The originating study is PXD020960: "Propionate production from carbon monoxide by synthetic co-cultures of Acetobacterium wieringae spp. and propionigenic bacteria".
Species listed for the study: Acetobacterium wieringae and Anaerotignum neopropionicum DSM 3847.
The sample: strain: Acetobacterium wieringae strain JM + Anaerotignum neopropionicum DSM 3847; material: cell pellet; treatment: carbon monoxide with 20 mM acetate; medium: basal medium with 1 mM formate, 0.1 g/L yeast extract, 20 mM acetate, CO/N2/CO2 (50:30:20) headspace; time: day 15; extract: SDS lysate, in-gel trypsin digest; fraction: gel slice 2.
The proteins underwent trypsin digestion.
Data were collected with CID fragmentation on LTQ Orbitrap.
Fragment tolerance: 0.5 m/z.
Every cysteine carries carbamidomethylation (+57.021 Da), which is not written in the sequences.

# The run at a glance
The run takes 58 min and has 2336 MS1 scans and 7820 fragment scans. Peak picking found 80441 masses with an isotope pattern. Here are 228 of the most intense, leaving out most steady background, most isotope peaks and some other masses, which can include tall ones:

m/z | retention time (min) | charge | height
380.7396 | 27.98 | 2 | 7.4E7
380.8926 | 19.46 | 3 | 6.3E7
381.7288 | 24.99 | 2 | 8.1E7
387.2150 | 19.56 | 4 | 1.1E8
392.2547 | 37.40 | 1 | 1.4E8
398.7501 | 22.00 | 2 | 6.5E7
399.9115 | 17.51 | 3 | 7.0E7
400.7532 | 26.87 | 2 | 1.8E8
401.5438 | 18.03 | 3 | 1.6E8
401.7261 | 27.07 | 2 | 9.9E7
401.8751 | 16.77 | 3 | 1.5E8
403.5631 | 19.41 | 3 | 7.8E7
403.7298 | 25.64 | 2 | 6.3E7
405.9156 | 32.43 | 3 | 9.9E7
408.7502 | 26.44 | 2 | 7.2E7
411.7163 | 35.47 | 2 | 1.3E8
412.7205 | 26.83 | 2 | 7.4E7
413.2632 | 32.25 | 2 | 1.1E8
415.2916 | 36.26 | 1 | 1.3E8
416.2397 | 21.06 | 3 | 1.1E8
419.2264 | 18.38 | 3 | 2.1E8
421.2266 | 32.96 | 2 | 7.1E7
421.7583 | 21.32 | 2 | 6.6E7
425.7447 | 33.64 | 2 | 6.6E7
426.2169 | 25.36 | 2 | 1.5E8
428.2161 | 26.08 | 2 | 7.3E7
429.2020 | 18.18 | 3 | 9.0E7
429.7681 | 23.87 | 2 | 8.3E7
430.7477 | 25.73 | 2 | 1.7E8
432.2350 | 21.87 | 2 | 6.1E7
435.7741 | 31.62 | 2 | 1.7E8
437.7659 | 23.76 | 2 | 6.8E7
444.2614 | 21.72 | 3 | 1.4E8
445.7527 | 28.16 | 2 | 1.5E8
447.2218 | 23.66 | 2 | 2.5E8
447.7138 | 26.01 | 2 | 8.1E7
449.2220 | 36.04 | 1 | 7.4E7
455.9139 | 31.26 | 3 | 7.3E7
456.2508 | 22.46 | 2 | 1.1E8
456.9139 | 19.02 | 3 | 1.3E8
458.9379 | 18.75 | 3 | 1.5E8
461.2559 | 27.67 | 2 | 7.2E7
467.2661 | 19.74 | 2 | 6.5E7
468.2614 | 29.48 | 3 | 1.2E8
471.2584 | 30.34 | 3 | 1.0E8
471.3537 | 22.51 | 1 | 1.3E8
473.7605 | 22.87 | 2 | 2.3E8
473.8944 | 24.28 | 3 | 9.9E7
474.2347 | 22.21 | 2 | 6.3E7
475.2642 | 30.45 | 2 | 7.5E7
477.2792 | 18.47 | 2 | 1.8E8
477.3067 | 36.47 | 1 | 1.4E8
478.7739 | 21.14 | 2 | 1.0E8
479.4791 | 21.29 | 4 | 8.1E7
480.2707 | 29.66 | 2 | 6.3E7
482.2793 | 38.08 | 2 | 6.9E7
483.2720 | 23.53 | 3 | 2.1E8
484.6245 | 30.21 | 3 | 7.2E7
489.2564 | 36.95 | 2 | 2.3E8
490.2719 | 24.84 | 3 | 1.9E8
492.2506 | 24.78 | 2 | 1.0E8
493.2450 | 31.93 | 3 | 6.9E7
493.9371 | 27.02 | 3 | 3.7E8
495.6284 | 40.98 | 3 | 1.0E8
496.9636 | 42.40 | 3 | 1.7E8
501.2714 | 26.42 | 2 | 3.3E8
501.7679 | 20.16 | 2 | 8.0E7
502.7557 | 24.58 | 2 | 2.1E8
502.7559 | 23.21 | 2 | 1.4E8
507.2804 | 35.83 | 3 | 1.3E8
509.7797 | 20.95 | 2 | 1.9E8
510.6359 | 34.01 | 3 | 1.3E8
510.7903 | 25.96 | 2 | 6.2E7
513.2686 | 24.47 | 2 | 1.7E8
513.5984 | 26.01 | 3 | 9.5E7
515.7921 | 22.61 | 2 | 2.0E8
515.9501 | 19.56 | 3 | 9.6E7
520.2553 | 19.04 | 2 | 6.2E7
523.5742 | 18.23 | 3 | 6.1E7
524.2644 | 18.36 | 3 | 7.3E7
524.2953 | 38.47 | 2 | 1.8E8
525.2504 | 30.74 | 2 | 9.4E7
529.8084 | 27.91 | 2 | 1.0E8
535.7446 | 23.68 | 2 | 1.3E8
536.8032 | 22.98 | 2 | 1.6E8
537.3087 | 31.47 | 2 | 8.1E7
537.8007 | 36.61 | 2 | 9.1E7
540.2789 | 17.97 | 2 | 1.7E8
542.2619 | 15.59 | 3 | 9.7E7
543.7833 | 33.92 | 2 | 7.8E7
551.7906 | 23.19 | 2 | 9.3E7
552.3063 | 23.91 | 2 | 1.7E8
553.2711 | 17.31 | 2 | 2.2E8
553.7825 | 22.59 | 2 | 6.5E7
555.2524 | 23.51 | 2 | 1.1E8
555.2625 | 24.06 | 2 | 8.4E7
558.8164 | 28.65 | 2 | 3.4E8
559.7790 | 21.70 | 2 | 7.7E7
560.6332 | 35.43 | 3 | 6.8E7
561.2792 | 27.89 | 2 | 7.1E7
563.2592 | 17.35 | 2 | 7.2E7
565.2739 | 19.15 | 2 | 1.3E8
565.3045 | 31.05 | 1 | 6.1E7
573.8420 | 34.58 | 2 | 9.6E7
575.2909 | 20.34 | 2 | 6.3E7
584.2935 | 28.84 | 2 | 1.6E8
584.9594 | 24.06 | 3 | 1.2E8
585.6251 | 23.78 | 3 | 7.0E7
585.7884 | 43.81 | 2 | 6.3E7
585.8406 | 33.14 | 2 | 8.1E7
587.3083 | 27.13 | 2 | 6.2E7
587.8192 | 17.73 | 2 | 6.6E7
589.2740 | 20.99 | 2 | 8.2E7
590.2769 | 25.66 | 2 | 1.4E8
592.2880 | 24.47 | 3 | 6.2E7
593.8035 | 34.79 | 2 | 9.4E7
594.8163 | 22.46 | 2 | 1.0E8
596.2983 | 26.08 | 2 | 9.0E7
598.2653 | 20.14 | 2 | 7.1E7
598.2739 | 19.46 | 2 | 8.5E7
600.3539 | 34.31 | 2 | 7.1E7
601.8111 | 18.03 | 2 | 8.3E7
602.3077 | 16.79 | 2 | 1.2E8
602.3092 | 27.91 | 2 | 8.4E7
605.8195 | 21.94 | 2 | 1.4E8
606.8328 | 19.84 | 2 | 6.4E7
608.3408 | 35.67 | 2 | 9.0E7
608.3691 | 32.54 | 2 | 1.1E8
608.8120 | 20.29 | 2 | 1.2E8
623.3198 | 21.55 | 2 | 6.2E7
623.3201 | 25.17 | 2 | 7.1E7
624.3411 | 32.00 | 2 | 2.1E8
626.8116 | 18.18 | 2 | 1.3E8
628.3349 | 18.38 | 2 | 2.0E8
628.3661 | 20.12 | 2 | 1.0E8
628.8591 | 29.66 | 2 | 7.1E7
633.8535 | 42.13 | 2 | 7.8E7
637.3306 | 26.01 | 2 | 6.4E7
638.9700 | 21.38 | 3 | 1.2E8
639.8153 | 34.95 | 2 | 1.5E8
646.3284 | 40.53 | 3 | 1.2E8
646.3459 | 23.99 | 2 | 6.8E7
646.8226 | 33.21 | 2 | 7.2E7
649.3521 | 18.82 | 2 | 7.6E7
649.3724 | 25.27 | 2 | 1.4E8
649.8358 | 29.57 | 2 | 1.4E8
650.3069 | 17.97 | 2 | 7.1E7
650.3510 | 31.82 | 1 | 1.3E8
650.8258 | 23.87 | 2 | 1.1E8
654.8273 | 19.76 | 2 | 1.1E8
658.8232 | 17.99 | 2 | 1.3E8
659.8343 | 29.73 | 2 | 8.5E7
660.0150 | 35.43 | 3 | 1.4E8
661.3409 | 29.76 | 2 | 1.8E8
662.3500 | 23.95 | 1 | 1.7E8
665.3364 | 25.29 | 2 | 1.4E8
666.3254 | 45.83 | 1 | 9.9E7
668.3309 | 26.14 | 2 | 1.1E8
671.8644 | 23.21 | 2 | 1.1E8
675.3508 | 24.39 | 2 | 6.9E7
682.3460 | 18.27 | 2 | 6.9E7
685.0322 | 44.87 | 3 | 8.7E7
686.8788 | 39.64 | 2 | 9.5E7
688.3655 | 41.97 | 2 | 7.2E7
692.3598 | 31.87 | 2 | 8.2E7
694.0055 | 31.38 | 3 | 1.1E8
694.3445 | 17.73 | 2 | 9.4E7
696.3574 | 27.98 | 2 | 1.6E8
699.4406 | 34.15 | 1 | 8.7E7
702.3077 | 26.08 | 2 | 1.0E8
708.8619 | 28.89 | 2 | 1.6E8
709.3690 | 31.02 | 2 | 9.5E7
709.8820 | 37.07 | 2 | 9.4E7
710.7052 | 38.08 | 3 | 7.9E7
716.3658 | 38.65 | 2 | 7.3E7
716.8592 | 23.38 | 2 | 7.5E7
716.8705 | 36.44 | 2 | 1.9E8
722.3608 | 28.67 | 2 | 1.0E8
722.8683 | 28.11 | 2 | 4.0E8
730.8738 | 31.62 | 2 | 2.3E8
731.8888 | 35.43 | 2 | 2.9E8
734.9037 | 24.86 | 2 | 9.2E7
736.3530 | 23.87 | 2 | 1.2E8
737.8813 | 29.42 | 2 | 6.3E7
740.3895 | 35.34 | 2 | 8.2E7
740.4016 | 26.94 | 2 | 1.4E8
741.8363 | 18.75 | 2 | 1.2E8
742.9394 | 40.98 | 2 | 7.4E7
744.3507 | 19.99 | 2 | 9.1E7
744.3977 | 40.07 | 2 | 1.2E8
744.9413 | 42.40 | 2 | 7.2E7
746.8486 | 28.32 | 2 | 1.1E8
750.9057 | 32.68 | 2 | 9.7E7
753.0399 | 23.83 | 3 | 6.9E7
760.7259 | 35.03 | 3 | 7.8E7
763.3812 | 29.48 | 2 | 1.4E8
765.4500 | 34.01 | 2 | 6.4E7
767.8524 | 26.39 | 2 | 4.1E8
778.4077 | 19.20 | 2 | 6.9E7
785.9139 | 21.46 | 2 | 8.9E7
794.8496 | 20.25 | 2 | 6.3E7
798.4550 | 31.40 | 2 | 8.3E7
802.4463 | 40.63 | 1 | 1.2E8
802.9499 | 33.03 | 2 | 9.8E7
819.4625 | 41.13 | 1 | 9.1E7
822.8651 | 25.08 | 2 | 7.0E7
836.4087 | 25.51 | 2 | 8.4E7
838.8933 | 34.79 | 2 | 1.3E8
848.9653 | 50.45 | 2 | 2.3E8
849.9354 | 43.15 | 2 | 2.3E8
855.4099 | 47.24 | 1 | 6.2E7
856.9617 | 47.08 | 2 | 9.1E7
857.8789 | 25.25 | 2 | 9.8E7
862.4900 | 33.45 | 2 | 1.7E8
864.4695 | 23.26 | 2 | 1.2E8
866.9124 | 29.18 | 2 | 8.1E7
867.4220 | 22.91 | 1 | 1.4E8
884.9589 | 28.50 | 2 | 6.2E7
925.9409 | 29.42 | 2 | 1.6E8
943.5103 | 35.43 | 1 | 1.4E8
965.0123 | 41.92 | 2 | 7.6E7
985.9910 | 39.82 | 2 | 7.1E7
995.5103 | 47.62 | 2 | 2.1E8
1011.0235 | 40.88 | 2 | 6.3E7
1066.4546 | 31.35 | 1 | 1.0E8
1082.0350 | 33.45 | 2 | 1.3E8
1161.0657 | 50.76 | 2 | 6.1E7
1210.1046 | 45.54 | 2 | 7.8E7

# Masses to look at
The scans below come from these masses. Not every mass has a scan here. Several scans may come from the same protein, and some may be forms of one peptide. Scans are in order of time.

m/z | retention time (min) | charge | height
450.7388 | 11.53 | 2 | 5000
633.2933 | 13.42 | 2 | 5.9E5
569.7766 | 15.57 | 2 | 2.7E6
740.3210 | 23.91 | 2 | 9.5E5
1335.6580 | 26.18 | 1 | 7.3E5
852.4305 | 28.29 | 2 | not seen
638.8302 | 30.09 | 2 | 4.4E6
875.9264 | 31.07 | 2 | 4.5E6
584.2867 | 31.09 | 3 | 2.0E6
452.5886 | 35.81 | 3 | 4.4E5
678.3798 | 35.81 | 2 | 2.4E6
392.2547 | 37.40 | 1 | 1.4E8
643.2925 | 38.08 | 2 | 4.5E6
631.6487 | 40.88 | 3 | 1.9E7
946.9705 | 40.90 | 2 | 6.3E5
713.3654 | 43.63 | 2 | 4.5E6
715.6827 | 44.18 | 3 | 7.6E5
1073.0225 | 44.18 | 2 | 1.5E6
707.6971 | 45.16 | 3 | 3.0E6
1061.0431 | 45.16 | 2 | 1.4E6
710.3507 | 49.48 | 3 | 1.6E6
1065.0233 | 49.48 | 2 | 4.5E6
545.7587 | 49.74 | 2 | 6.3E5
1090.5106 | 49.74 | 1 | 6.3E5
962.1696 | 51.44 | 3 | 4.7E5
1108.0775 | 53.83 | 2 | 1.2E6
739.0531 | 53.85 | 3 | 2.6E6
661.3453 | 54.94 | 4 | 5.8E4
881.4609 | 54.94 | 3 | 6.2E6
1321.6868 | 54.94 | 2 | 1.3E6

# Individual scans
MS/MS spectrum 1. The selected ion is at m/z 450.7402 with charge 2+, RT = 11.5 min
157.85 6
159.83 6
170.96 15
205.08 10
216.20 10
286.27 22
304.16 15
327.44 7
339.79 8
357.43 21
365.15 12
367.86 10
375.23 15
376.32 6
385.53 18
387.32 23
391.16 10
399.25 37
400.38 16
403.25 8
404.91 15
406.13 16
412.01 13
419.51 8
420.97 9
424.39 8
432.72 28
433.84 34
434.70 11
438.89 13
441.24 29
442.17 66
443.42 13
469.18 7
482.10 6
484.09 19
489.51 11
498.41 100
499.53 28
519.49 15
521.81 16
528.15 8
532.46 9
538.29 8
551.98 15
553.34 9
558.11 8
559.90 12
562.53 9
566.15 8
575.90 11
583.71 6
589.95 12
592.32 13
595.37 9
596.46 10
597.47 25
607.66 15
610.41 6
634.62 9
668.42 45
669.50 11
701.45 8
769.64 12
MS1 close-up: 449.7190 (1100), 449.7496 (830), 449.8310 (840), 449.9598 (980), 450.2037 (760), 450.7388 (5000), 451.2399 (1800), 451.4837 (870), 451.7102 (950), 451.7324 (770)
Leading candidate: MTAVVSHR [0.95]
From: Enolase (eno, A0A136WDC6, Anaerotignum neopropionicum)
What each peak is: 205.08 (a2) | 304.16 (b3) | 399.25 (y3) | 403.25 (b4) | 442.17 (precursor-H2O^2) | 498.41 (y4) | 499.53 (y4+i) | 597.47 (y5) | 668.42 (y6) | 669.50 (y6+i)

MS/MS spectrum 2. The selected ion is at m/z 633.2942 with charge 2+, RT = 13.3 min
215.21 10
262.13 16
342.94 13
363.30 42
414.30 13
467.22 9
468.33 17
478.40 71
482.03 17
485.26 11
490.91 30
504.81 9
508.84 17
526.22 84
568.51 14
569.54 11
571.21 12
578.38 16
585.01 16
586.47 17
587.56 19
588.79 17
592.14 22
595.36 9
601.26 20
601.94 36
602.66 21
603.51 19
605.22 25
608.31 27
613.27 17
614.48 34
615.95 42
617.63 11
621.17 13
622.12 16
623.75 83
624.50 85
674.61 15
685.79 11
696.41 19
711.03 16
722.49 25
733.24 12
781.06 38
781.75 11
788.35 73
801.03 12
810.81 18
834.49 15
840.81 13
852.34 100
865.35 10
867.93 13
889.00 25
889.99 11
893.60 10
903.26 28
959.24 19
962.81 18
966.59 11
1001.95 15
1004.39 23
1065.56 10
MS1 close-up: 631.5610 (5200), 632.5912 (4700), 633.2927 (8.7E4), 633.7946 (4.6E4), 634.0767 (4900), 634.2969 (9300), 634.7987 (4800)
Leading candidate: DVAQAM(ox)GVDTSR [0.99]
From: Alcohol dehydrogenase 2 (adhB_2, A0A1F2PGG9, Acetobacterium wieringae)
What each peak is: 215.21 (b2) | 262.13 (y2) | 363.30 (y3) | 414.30 (b4) | 467.22 (b5-H2O) | 478.40 (y4) | 485.26 (b5) | 490.91 (y9^2) | 526.22 (y10^2) | 624.50 (precursor-H2O^2) | 781.06 (y7) | 788.35 (b8) | 852.34 (y8) | 903.26 (b9) | 1004.39 (b10)

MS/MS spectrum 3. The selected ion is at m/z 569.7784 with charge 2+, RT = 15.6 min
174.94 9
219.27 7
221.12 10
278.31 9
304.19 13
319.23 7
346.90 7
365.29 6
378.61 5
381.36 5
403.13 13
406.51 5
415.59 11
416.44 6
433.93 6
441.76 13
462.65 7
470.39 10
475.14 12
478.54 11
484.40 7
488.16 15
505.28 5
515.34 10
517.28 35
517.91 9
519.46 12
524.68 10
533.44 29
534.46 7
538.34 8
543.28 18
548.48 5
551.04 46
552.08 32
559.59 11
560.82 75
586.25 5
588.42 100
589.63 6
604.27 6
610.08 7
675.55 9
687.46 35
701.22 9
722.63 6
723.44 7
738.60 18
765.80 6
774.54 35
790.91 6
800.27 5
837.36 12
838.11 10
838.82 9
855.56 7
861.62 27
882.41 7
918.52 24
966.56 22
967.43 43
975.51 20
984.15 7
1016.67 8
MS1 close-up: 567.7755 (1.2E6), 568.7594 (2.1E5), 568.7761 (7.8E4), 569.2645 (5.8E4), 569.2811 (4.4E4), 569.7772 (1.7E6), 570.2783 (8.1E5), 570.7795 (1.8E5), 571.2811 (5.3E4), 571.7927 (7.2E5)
Leading candidate: YGGSSVANVER [0.99]
From: Aspartokinase (LNN31_01455, A0ABY6HF21, Acetobacterium wieringae)
What each peak is: 174.94 (y1) | 221.12 (b2) | 278.31 (b3) | 304.19 (y2) | 365.29 (b4) | 403.13 (y3) | 517.28 (y4) | 551.04 (b6) | 560.82 (precursor-H2O^2) | 588.42 (y5) | 604.27 (b7-H2O) | 687.46 (y6) | 774.54 (y7) | 861.62 (y8) | 918.52 (y9) | 975.51 (y10)

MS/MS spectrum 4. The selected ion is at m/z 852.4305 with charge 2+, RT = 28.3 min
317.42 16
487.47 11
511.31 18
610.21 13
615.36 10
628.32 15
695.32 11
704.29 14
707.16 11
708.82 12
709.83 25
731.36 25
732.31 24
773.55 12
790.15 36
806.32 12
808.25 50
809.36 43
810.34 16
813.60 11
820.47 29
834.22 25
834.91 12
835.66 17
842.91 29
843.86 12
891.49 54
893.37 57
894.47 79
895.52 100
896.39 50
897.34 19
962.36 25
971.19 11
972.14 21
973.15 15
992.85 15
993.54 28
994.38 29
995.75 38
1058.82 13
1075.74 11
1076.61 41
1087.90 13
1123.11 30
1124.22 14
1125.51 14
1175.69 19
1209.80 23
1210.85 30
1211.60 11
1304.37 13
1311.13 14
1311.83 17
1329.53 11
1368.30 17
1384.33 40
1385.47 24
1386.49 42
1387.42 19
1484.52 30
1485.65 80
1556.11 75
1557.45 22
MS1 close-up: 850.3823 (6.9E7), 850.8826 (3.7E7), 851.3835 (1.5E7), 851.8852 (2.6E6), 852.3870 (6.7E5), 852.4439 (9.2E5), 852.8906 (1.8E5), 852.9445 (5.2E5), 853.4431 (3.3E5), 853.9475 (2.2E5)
Leading candidate: none found

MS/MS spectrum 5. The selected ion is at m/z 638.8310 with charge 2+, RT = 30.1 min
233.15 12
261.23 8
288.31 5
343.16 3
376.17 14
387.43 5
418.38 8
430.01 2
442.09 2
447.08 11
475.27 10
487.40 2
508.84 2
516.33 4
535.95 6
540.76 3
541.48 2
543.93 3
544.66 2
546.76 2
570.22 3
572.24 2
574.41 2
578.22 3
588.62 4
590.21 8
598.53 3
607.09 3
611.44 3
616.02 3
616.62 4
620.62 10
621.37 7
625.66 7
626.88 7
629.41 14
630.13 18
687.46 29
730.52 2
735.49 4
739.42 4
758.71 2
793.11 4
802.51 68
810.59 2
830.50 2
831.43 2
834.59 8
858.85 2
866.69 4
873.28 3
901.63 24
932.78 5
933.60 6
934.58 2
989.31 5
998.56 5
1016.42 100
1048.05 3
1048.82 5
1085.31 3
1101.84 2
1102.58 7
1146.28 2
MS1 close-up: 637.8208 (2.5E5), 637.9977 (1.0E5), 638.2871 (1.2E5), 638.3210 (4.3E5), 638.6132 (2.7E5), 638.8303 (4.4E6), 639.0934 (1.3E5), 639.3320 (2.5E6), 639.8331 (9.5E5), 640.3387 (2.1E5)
Leading candidate: FIDVDGNEVIR [0.99]
From: Diguanylate cyclase (FXB42_02365, A0A5D0WWF1, Acetobacterium wieringae)
What each peak is: 233.15 (a2) | 261.23 (b2) | 288.31 (y2) | 376.17 (b3) | 387.43 (y3) | 475.27 (b4) | 516.33 (y4) | 572.24 (b5-H2O) | 590.21 (b5) | 629.41 (b6-H2O) | 630.13 (precursor-H2O^2) | 687.46 (y6) | 802.51 (y7) | 901.63 (y8) | 998.56 (y9-H2O) | 1016.42 (y9) | 1102.58 (b10)

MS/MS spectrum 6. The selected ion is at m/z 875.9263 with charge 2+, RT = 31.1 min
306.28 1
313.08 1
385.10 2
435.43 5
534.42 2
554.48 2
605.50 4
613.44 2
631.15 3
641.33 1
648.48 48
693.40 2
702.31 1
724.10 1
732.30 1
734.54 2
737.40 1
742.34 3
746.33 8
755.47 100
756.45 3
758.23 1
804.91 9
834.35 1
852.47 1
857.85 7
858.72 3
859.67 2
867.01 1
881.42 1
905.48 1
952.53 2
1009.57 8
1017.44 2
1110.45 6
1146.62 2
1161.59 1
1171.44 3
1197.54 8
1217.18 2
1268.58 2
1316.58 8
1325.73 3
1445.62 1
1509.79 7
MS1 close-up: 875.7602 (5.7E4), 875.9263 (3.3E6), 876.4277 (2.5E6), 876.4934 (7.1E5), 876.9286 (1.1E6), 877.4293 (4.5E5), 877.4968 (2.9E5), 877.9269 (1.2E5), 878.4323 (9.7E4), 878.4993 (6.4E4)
Leading candidate: AAVPSGASTGAFEAVEMR [0.99]
From: Enolase (eno, A0A136WDC6, Anaerotignum neopropionicum)
What each peak is: 306.28 (y2) | 435.43 (y3) | 534.42 (y4) | 554.48 (b7) | 605.50 (y5) | 742.34 (b9) | 746.33 (y15-H2O^2) | 755.47 (y15^2) | 804.91 (y16^2) | 952.53 (y8) | 1009.57 (y9) | 1110.45 (y10) | 1146.62 (b13) | 1197.54 (y11) | 1316.58 (b15) | 1325.73 (y13) | 1509.79 (y15)

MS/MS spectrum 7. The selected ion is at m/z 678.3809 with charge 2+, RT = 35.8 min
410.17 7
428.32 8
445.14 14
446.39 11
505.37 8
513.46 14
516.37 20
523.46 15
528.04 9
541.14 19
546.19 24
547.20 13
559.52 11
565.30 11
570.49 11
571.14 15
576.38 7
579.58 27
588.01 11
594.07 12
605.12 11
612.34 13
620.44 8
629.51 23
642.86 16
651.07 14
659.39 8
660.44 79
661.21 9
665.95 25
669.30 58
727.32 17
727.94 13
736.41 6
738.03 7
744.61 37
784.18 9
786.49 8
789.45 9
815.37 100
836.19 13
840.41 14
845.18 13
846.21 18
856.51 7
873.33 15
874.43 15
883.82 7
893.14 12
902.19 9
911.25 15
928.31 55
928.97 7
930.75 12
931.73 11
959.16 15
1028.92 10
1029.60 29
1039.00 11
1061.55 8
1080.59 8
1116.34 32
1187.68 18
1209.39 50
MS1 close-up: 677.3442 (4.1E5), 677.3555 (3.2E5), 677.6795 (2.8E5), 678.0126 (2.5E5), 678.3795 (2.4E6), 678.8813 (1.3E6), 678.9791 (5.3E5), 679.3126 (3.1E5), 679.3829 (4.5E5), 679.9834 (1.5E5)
Leading candidate: APASTIADLAQAVK [0.99]
From: UDP-glucose 4-epimerase (FXB42_16070, A0A5D0WIC9, Acetobacterium wieringae)
What each peak is: 410.17 (b5-H2O) | 428.32 (b5 or y4-NH3) | 445.14 (y4) | 516.37 (y5) | 541.14 (b6) | 612.34 (b7 or y6-NH3) | 629.51 (y6) | 642.86 (y13^2) | 669.30 (precursor-H2O^2) | 727.32 (b8) | 744.61 (y7) | 815.37 (y8) | 840.41 (b9) | 928.31 (y9) | 1029.60 (y10) | 1116.34 (y11) | 1187.68 (y12) | 1209.39 (b13)

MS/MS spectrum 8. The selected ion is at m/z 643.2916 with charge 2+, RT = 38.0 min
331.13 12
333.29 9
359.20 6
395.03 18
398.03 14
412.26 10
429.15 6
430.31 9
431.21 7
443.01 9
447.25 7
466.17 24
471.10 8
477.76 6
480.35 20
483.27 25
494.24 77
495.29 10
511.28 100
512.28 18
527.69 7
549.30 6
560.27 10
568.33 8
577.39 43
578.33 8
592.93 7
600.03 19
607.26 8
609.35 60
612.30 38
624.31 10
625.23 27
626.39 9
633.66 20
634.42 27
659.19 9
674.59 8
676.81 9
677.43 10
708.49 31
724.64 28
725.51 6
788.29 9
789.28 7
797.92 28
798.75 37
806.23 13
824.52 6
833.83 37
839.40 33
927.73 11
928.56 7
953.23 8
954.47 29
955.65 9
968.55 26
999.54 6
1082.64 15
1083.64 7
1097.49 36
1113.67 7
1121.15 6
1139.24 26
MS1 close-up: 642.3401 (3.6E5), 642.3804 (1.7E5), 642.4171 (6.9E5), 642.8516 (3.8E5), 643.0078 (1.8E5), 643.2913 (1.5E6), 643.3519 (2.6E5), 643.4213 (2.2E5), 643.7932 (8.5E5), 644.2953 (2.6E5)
Leading candidate: TSEEMVEFWK [0.99]
From: Enolase (eno, A0A136WDC6, Anaerotignum neopropionicum)
What each peak is: 333.29 (y2) | 429.15 (b4-H2O) | 447.25 (b4) | 480.35 (y3) | 549.30 (y8^2) | 560.27 (b5-H2O) | 592.93 (y9^2) | 609.35 (y4) | 634.42 (precursor-H2O^2) | 659.19 (b6-H2O) | 677.43 (b6) | 708.49 (y5) | 788.29 (b7-H2O) | 806.23 (b7) | 839.40 (y6) | 953.23 (b8) | 968.55 (y7) | 1097.49 (y8)

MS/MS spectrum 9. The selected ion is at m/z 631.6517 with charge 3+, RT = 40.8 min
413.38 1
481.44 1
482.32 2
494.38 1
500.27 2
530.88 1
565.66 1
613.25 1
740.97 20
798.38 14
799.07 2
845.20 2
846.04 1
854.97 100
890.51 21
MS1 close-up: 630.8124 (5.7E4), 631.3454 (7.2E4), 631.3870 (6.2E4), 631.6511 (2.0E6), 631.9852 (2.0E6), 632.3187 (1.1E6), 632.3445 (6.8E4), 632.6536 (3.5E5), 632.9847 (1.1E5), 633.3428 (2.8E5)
Leading candidate: IALDPAMTELFDEKDGK [0.90]
From: Enolase (eno, A0A136WDC6, Anaerotignum neopropionicum)
What each peak is: 740.97 (y13^2) | 798.38 (y14^2) | 854.97 (y15^2) | 890.51 (y16^2)

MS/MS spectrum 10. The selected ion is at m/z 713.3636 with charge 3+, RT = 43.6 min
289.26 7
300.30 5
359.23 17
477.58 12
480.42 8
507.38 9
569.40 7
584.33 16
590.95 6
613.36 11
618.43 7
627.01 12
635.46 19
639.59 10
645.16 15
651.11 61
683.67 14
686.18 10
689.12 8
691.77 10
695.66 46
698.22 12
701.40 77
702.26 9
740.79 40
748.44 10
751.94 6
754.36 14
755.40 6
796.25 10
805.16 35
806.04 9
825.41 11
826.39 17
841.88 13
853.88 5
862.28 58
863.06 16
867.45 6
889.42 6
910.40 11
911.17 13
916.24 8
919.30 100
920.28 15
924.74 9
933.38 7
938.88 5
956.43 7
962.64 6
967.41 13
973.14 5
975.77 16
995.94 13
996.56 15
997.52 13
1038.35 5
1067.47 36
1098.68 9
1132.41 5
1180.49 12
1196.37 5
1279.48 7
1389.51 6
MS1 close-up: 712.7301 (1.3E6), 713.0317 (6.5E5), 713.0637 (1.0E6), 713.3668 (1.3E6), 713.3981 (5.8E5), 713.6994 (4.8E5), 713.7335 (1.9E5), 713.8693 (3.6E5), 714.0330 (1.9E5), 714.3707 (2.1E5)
Leading candidate: VNQIGTLTETFNAIQM(ox)ANR picked at isotope +1 [0.90]
From: Enolase (eno, A0A136WDC6, Anaerotignum neopropionicum)
What each peak is: 289.26 (y2) | 507.38 (y4) | 613.36 (b6) | 635.46 (y5) | 651.11 (b12-H2O^2) | 695.66 (b13^2) | 748.44 (y6) | 751.94 (b14^2) | 841.88 (y15^2) | 933.38 (y8) | 956.43 (b9) | 962.64 (y17^2) | 973.14 (b18-H2O^2) | 1389.51 (b13)

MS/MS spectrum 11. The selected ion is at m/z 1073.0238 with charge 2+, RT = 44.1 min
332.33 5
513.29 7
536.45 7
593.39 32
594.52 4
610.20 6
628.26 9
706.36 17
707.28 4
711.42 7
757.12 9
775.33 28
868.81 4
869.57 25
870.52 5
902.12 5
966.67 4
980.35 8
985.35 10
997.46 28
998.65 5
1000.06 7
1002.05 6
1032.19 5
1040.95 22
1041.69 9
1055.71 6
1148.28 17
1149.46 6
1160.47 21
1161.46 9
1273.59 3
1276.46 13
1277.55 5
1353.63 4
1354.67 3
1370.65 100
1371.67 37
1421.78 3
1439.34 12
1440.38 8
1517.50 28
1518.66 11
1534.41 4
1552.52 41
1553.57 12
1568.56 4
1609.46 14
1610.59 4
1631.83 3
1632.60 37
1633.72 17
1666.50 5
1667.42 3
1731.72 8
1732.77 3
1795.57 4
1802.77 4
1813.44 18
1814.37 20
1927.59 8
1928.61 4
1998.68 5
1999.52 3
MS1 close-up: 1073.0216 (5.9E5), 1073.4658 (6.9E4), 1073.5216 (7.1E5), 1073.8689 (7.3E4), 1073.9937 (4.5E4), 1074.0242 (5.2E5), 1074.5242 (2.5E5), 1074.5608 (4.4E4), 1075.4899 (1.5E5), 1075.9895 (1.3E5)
Leading candidate: AAAEAVDM(ox)PLYQYLGGFNAK [0.99]
From: Enolase (eno, A0A136WDC6, Anaerotignum neopropionicum)
What each peak is: 332.33 (y3) | 513.29 (b6) | 593.39 (y6) | 594.52 (y6+i) | 610.20 (b7-H2O) | 628.26 (b7) | 706.36 (y7) | 707.28 (y7+i) | 757.12 (b8-H2O) | 775.33 (b8) | 869.57 (y8) | 870.52 (y8+i) | 902.12 (y16^2) | 966.67 (y17^2) | 980.35 (y9-NH3) | 985.35 (b10) | 997.46 (y9) | 998.65 (y9+i) | 1002.05 (y18^2) | 1148.28 (b11) | 1149.46 (b11+i) | 1160.47 (y10) | 1161.46 (y10+i) | 1273.59 (y11) | 1276.46 (b12) | 1277.55 (b12+i) | 1353.63 (y12-NH3) | 1354.67 (y12-NH3+i) | 1370.65 (y12) | 1371.67 (y12+i) | 1439.34 (b13) | 1440.38 (b13+i) | 1517.50 (y13) | 1518.66 (y13+i) | 1552.52 (b14) | 1553.57 (b14+i) | 1609.46 (b15) | 1610.59 (b15+i) | 1632.60 (y14) | 1633.72 (y14+i) | 1666.50 (b16) | 1667.42 (b16+i) | 1731.72 (y15) | 1732.77 (y15+i) | 1795.57 (b17-H2O) | 1802.77 (y16) | 1813.44 (b17) | 1814.37 (b17+i) | 1927.59 (b18) | 1928.61 (b18+i) | 1998.68 (b19) | 1999.52 (b19+i)

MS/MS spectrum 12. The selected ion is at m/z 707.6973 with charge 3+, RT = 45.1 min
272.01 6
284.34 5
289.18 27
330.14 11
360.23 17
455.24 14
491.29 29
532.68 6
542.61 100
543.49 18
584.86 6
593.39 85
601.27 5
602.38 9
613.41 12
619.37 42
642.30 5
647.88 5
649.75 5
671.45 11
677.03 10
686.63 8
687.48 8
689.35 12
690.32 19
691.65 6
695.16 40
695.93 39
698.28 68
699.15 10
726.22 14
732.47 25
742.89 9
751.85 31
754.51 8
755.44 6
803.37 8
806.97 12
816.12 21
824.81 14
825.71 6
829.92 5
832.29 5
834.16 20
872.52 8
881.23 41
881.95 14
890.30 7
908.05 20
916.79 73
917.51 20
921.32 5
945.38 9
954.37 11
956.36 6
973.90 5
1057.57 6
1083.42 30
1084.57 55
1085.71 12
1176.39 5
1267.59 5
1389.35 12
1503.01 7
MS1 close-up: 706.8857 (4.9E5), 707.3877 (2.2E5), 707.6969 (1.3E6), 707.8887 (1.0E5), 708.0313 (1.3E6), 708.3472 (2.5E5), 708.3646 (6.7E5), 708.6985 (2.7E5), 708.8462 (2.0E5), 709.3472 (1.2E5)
Leading candidate: VNQIGTLTETFNAIQMANR [0.99]
From: Enolase (eno, A0A136WDC6, Anaerotignum neopropionicum)
What each peak is: 289.18 (y2) | 360.23 (y3) | 455.24 (b4) | 491.29 (y4) | 532.68 (y9^2) | 601.27 (y5-H2O) | 613.41 (b6) | 619.37 (y5) | 647.88 (y11^2) | 686.63 (b13-H2O^2) | 689.35 (y12-H2O^2) | 695.16 (b13^2) | 698.28 (y12^2) | 732.47 (y6) | 742.89 (b14-H2O^2) | 751.85 (b14^2) | 803.37 (y7) | 806.97 (b15-H2O^2) | 816.12 (b15^2) | 834.16 (y15^2) | 872.52 (b16-H2O^2) | 881.23 (b16^2) | 908.05 (b17-H2O^2) | 916.79 (b17^2) | 917.51 (y8) | 954.37 (y17^2) | 973.90 (b18^2) | 1057.57 (b10) | 1503.01 (b14)

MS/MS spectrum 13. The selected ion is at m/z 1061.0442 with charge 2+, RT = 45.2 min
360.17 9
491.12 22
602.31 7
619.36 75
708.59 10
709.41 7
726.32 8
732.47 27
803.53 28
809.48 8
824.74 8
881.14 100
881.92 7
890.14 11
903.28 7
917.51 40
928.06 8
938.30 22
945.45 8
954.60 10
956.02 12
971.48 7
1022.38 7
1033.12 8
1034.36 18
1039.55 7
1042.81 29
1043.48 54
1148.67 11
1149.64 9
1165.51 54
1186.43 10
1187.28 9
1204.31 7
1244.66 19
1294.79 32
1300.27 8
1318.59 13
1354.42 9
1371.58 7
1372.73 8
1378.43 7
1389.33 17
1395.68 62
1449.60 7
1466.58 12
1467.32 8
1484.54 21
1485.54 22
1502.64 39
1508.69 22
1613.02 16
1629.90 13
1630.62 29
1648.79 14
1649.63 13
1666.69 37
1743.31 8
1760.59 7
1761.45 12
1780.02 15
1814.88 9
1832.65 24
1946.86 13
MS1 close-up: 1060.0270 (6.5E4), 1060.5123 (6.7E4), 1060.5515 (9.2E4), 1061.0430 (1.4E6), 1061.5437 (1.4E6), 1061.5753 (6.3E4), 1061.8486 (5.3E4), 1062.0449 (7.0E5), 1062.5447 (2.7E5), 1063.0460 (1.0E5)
The same neutral mass as scan 12, in a different charge state and at about the same time. Recurring here: scan 12's b14, y3, y4, y5, y6, y7, y8 and y17^2.
Leading candidate: VNQIGTLTETFNAIQMANR [0.99]
From: Enolase (eno, A0A136WDC6, Anaerotignum neopropionicum)
What each peak is: 360.17 (y3) | 491.12 (y4) | 602.31 (y5-NH3) | 619.36 (y5) | 726.32 (b7) | 732.47 (y6) | 803.53 (y7) | 809.48 (b8-H2O) | 917.51 (y8) | 938.30 (b9-H2O) | 945.45 (y17-H2O^2) | 954.60 (y17^2) | 1039.55 (b10-H2O) | 1165.51 (y10) | 1186.43 (b11-H2O) | 1187.28 (b11-H2O+i) | 1294.79 (y11) | 1318.59 (b12) | 1371.58 (b13-H2O) | 1372.73 (b13-NH3) | 1378.43 (y12-NH3) | 1395.68 (y12) | 1484.54 (b14-H2O) | 1502.64 (b14) | 1508.69 (y13) | 1630.62 (b15) | 1648.79 (y15-H2O) | 1649.63 (y15-H2O+i) | 1666.69 (y15) | 1780.02 (y16) | 1814.88 (b17-H2O) | 1832.65 (b17) | 1946.86 (b18)

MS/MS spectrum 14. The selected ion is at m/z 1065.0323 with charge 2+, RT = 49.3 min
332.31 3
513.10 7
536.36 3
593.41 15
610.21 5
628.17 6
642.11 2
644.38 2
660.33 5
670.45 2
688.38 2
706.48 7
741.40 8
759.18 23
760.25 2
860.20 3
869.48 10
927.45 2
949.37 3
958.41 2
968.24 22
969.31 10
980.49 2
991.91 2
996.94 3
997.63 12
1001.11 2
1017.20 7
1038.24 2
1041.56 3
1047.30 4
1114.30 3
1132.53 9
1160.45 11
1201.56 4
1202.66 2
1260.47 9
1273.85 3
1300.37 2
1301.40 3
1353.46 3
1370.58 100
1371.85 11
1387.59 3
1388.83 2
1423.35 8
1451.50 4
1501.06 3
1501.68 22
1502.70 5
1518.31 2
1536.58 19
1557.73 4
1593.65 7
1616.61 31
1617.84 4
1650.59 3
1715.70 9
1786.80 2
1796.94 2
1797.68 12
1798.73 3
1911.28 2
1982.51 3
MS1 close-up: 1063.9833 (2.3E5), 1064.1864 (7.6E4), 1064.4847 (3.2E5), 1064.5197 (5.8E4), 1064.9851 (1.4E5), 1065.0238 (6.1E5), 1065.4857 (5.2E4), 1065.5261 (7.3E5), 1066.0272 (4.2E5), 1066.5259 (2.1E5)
Compared with scan 11, this peptide measures about 15.98 Da lighter. Recurring here: that scan's b6, b7, y8, y10 and y12. Shifted by that mass: that scan's b8 to 759.18, b11 to 1132.53, b12 to 1260.47, b14 to 1536.58, b15 to 1593.65.
Leading candidate: AAAEAVDMPLYQYLGGFNAK [0.90]
From: Enolase (eno, A0A136WDC6, Anaerotignum neopropionicum)
What each peak is: 513.10 (b6) | 536.36 (y5) | 610.21 (b7-H2O) | 628.17 (b7) | 741.40 (b8-H2O) | 759.18 (b8) | 760.25 (b8+i) | 869.48 (y8) | 949.37 (y17-H2O^2) | 958.41 (y17^2) | 980.49 (y9-NH3) | 1114.30 (b11-H2O) | 1132.53 (b11) | 1160.45 (y10) | 1260.47 (b12) | 1370.58 (y12) | 1501.68 (y13) | 1502.70 (y13+i) | 1536.58 (b14) | 1593.65 (b15) | 1616.61 (y14) | 1650.59 (b16) | 1715.70 (y15) | 1786.80 (y16) | 1797.68 (b17) | 1798.73 (b17+i)

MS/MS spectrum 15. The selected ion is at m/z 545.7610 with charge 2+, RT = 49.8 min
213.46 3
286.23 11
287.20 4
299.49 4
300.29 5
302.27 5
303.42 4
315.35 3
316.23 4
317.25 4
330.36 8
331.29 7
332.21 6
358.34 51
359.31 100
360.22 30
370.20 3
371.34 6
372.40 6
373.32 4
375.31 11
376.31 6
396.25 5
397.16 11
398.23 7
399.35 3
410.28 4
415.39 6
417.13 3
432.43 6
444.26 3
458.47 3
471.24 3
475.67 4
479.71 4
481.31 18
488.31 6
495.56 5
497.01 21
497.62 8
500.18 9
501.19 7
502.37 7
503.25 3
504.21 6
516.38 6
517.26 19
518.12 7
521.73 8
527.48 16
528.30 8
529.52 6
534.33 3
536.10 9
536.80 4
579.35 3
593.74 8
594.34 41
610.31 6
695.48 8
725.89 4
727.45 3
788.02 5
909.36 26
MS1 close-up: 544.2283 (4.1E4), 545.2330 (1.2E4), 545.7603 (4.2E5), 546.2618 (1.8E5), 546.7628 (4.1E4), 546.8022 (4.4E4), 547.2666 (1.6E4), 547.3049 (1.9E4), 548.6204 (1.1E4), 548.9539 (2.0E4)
Leading candidate: GFFEITDVY [0.95]
From: Enolase (eno, A0A136WDC6, Anaerotignum neopropionicum)
What each peak is: 396.25 (y3) | 481.31 (b4) | 497.01 (y4) | 594.34 (b5) | 610.31 (y5) | 695.48 (b6) | 909.36 (b8)

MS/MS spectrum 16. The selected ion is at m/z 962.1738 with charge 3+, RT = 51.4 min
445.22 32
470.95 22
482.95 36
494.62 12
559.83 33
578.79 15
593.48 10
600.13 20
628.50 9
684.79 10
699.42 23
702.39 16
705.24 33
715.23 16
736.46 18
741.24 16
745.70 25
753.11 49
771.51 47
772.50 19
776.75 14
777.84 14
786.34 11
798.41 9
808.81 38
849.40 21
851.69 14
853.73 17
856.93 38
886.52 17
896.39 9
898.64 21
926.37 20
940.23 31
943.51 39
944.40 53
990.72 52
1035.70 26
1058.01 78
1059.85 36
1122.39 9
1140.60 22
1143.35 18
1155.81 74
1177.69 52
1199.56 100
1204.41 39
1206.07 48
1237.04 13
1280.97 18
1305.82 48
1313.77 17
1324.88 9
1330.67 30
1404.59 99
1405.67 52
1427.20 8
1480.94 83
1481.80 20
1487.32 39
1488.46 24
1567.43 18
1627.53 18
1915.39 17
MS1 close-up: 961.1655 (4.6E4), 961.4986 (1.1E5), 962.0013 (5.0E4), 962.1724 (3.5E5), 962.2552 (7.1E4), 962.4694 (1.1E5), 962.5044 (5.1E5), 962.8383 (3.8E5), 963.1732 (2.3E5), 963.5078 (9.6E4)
Leading candidate: NKGLSTAVGDEGGFAPDLPTADAVIDLIK [0.90]
From: Enolase (eno, A0A136WDC6, Anaerotignum neopropionicum)
What each peak is: 741.24 (y14^2) | 771.51 (y7 or b8) | 776.75 (y15^2) | 808.81 (b17^2) | 886.52 (y8) | 926.37 (b10-NH3) | 943.51 (b10) | 1058.01 (y21^2 or b22^2) | 1155.81 (y11) | 1199.56 (b25^2) | 1237.04 (y25^2) | 1404.59 (b15) | 1405.67 (b15+i) | 1480.94 (y14) | 1481.80 (y14+i)

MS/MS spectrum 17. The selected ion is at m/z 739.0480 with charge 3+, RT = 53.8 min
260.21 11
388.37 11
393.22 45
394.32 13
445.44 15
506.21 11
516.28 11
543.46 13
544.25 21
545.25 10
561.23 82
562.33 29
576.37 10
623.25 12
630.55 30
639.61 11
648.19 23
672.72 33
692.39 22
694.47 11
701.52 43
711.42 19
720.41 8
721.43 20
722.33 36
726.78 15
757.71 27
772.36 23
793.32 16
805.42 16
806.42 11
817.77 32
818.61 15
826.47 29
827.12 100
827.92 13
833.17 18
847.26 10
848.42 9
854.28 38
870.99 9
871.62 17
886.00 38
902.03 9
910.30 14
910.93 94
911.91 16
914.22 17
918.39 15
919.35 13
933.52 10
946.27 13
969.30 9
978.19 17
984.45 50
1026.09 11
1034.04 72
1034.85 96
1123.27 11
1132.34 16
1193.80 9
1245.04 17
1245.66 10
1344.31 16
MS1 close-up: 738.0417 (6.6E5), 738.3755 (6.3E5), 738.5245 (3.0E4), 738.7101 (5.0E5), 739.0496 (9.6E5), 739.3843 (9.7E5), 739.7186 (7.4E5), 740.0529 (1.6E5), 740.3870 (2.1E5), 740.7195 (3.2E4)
Leading candidate: SGETEDTIIADIVVAANAGQIK [0.90]
From: Enolase (eno, A0A136WDC6, Anaerotignum neopropionicum)
What each peak is: 260.21 (y2) | 388.37 (y3) | 445.44 (y4) | 516.28 (y5) | 623.25 (b12^2) | 630.55 (y6) | 672.72 (b13^2) | 692.39 (y14^2 or a7) | 701.52 (y7) | 720.41 (b7) | 722.33 (b14^2) | 772.36 (y8) | 805.42 (a8) | 871.62 (y9) | 886.00 (b18^2) | 1026.09 (b21-H2O^2) | 1034.85 (b21^2) | 1245.66 (b12)

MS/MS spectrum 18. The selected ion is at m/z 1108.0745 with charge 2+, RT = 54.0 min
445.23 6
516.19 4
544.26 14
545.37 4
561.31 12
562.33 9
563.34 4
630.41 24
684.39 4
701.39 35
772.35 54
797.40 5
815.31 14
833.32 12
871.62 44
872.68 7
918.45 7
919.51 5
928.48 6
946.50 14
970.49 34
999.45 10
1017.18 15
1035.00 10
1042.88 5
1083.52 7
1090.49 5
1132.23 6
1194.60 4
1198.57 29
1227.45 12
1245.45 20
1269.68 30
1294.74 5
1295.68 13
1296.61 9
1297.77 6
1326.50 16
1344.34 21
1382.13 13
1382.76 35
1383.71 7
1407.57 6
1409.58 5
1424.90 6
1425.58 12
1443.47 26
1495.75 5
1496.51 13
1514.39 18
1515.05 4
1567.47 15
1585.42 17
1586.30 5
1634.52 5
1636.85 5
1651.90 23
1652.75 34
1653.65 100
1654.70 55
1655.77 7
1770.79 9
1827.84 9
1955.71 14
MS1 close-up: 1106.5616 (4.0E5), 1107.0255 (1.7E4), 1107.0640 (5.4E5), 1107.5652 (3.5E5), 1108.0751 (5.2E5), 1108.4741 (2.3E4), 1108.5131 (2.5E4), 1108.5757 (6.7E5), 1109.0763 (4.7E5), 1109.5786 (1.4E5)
Same neutral mass as scan 17, at another charge and at about the same time. Shared peaks include that scan's b12, y4, y5, y6, y7, y8 and y9.
Leading candidate: SGETEDTIIADIVVAANAGQIK [0.99]
From: Enolase (eno, A0A136WDC6, Anaerotignum neopropionicum)
What each peak is: 445.23 (y4) | 516.19 (y5) | 630.41 (y6) | 684.39 (y7-NH3) | 701.39 (y7) | 772.35 (y8) | 815.31 (b8-H2O) | 833.32 (b8) | 871.62 (y9) | 872.68 (y9+i) | 918.45 (a9) | 928.48 (b9-H2O) | 946.50 (b9) | 970.49 (y10) | 999.45 (b10-H2O) | 1017.18 (b10) | 1083.52 (y11) | 1132.23 (b11) | 1198.57 (y12) | 1227.45 (b12-H2O) | 1245.45 (b12) | 1269.68 (y13) | 1326.50 (b13-H2O) | 1344.34 (b13) | 1382.76 (y14) | 1383.71 (y14+i) | 1425.58 (b14-H2O) | 1443.47 (b14) | 1495.75 (y15) | 1496.51 (b15-H2O) | 1770.79 (b18) | 1827.84 (b19) | 1955.71 (b20)

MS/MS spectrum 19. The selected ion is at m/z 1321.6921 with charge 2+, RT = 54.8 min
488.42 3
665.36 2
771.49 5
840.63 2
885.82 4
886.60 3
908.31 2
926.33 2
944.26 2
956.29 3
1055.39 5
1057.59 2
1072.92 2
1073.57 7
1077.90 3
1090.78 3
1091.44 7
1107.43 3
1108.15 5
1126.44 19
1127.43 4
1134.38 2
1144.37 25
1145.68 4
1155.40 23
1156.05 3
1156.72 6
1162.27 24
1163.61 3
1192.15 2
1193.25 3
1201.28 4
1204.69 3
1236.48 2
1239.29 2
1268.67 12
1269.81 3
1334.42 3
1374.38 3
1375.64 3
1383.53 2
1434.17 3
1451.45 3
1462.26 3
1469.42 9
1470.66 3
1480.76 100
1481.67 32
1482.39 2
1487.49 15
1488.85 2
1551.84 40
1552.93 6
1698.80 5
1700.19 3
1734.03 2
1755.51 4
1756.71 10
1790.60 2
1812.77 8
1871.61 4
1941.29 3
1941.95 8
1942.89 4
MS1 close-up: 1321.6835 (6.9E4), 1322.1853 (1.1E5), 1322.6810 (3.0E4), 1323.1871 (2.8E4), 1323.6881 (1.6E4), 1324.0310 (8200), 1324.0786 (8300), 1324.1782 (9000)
Compared with scan 16, this peptide measures about 242.13 Da lighter. The peaks in common include that scan's y11 and y14. Moved by the same mass: scan 16's b15 to 1162.27 (b13 here).
Leading candidate: GLSTAVGDEGGFAPDLPTADAVIDLIK [0.99]
From: Enolase (eno, A0A136WDC6, Anaerotignum neopropionicum)
What each peak is: 771.49 (y7) | 926.33 (b11-H2O) | 944.26 (b11) | 1057.59 (y21^2) | 1073.57 (b12-H2O) | 1091.44 (b12) | 1134.38 (a13) | 1144.37 (b13-H2O) | 1155.40 (y11) | 1162.27 (b13) | 1236.48 (y25^2) | 1268.67 (y12) | 1269.81 (y12+i) | 1374.38 (b15) | 1383.53 (y13) | 1469.42 (b16-H2O) | 1480.76 (y14) | 1481.67 (y14+i) | 1487.49 (b16) | 1551.84 (y15) | 1552.93 (y15+i) | 1698.80 (y16) | 1756.71 (b19) | 1812.77 (y18) | 1871.61 (b20) | 1941.95 (y19)

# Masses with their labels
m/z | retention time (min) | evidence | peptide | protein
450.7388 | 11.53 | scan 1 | MTAVVSHR | eno
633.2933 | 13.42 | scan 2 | DVAQAM(ox)GVDTSR | Alcohol dehydrogenase 2 (A0A1F2PGG9)
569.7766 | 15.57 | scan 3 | YGGSSVANVER | Aspartokinase (A0ABY6HF21)
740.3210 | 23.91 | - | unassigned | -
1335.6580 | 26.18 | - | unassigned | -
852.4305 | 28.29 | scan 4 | unassigned | -
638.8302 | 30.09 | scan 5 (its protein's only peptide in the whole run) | FIDVDGNEVIR | Diguanylate cyclase (A0A5D0WWF1) (rests on one peptide)
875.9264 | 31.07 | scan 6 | AAVPSGASTGAFEAVEMR | eno
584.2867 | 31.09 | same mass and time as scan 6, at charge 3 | AAVPSGASTGAFEAVEMR | eno
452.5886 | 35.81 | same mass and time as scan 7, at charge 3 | APASTIADLAQAVK | UDP-glucose 4-epimerase (A0A5D0WIC9)
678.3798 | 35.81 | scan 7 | APASTIADLAQAVK | UDP-glucose 4-epimerase (A0A5D0WIC9)
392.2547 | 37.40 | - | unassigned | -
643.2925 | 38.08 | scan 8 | TSEEMVEFWK | eno
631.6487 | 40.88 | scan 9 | IALDPAMTELFDEKDGK | eno
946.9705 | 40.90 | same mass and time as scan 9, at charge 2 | IALDPAMTELFDEKDGK | eno
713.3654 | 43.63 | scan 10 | VNQIGTLTETFNAIQM(ox)ANR picked at isotope +1 | eno
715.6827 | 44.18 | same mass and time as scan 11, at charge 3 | AAAEAVDM(ox)PLYQYLGGFNAK | eno
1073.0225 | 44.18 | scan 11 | AAAEAVDM(ox)PLYQYLGGFNAK | eno
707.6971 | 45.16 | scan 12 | VNQIGTLTETFNAIQMANR | eno
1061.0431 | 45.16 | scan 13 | VNQIGTLTETFNAIQMANR | eno
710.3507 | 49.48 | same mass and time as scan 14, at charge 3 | AAAEAVDMPLYQYLGGFNAK | eno
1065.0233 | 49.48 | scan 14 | AAAEAVDMPLYQYLGGFNAK | eno
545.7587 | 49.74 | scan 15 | GFFEITDVY | eno
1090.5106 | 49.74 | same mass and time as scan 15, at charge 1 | GFFEITDVY | eno
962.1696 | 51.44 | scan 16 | NKGLSTAVGDEGGFAPDLPTADAVIDLIK | eno
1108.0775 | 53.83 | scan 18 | SGETEDTIIADIVVAANAGQIK | eno
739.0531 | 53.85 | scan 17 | SGETEDTIIADIVVAANAGQIK | eno
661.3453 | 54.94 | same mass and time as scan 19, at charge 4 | GLSTAVGDEGGFAPDLPTADAVIDLIK | eno
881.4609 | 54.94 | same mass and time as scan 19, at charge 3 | GLSTAVGDEGGFAPDLPTADAVIDLIK | eno
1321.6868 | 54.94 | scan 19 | GLSTAVGDEGGFAPDLPTADAVIDLIK | eno

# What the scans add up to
- Scans 1, 6, 8, 9, 10, 11, 12, 13, 14, 15, 16, 17, 18 and 19: 10 peptides of Enolase (eno, A0A136WDC6, Anaerotignum neopropionicum). These scans cover residues 3-11, 38-55, 123-142, 197-225, 241-257, 274-283, 348-366 and 369-398 of its 437 residues.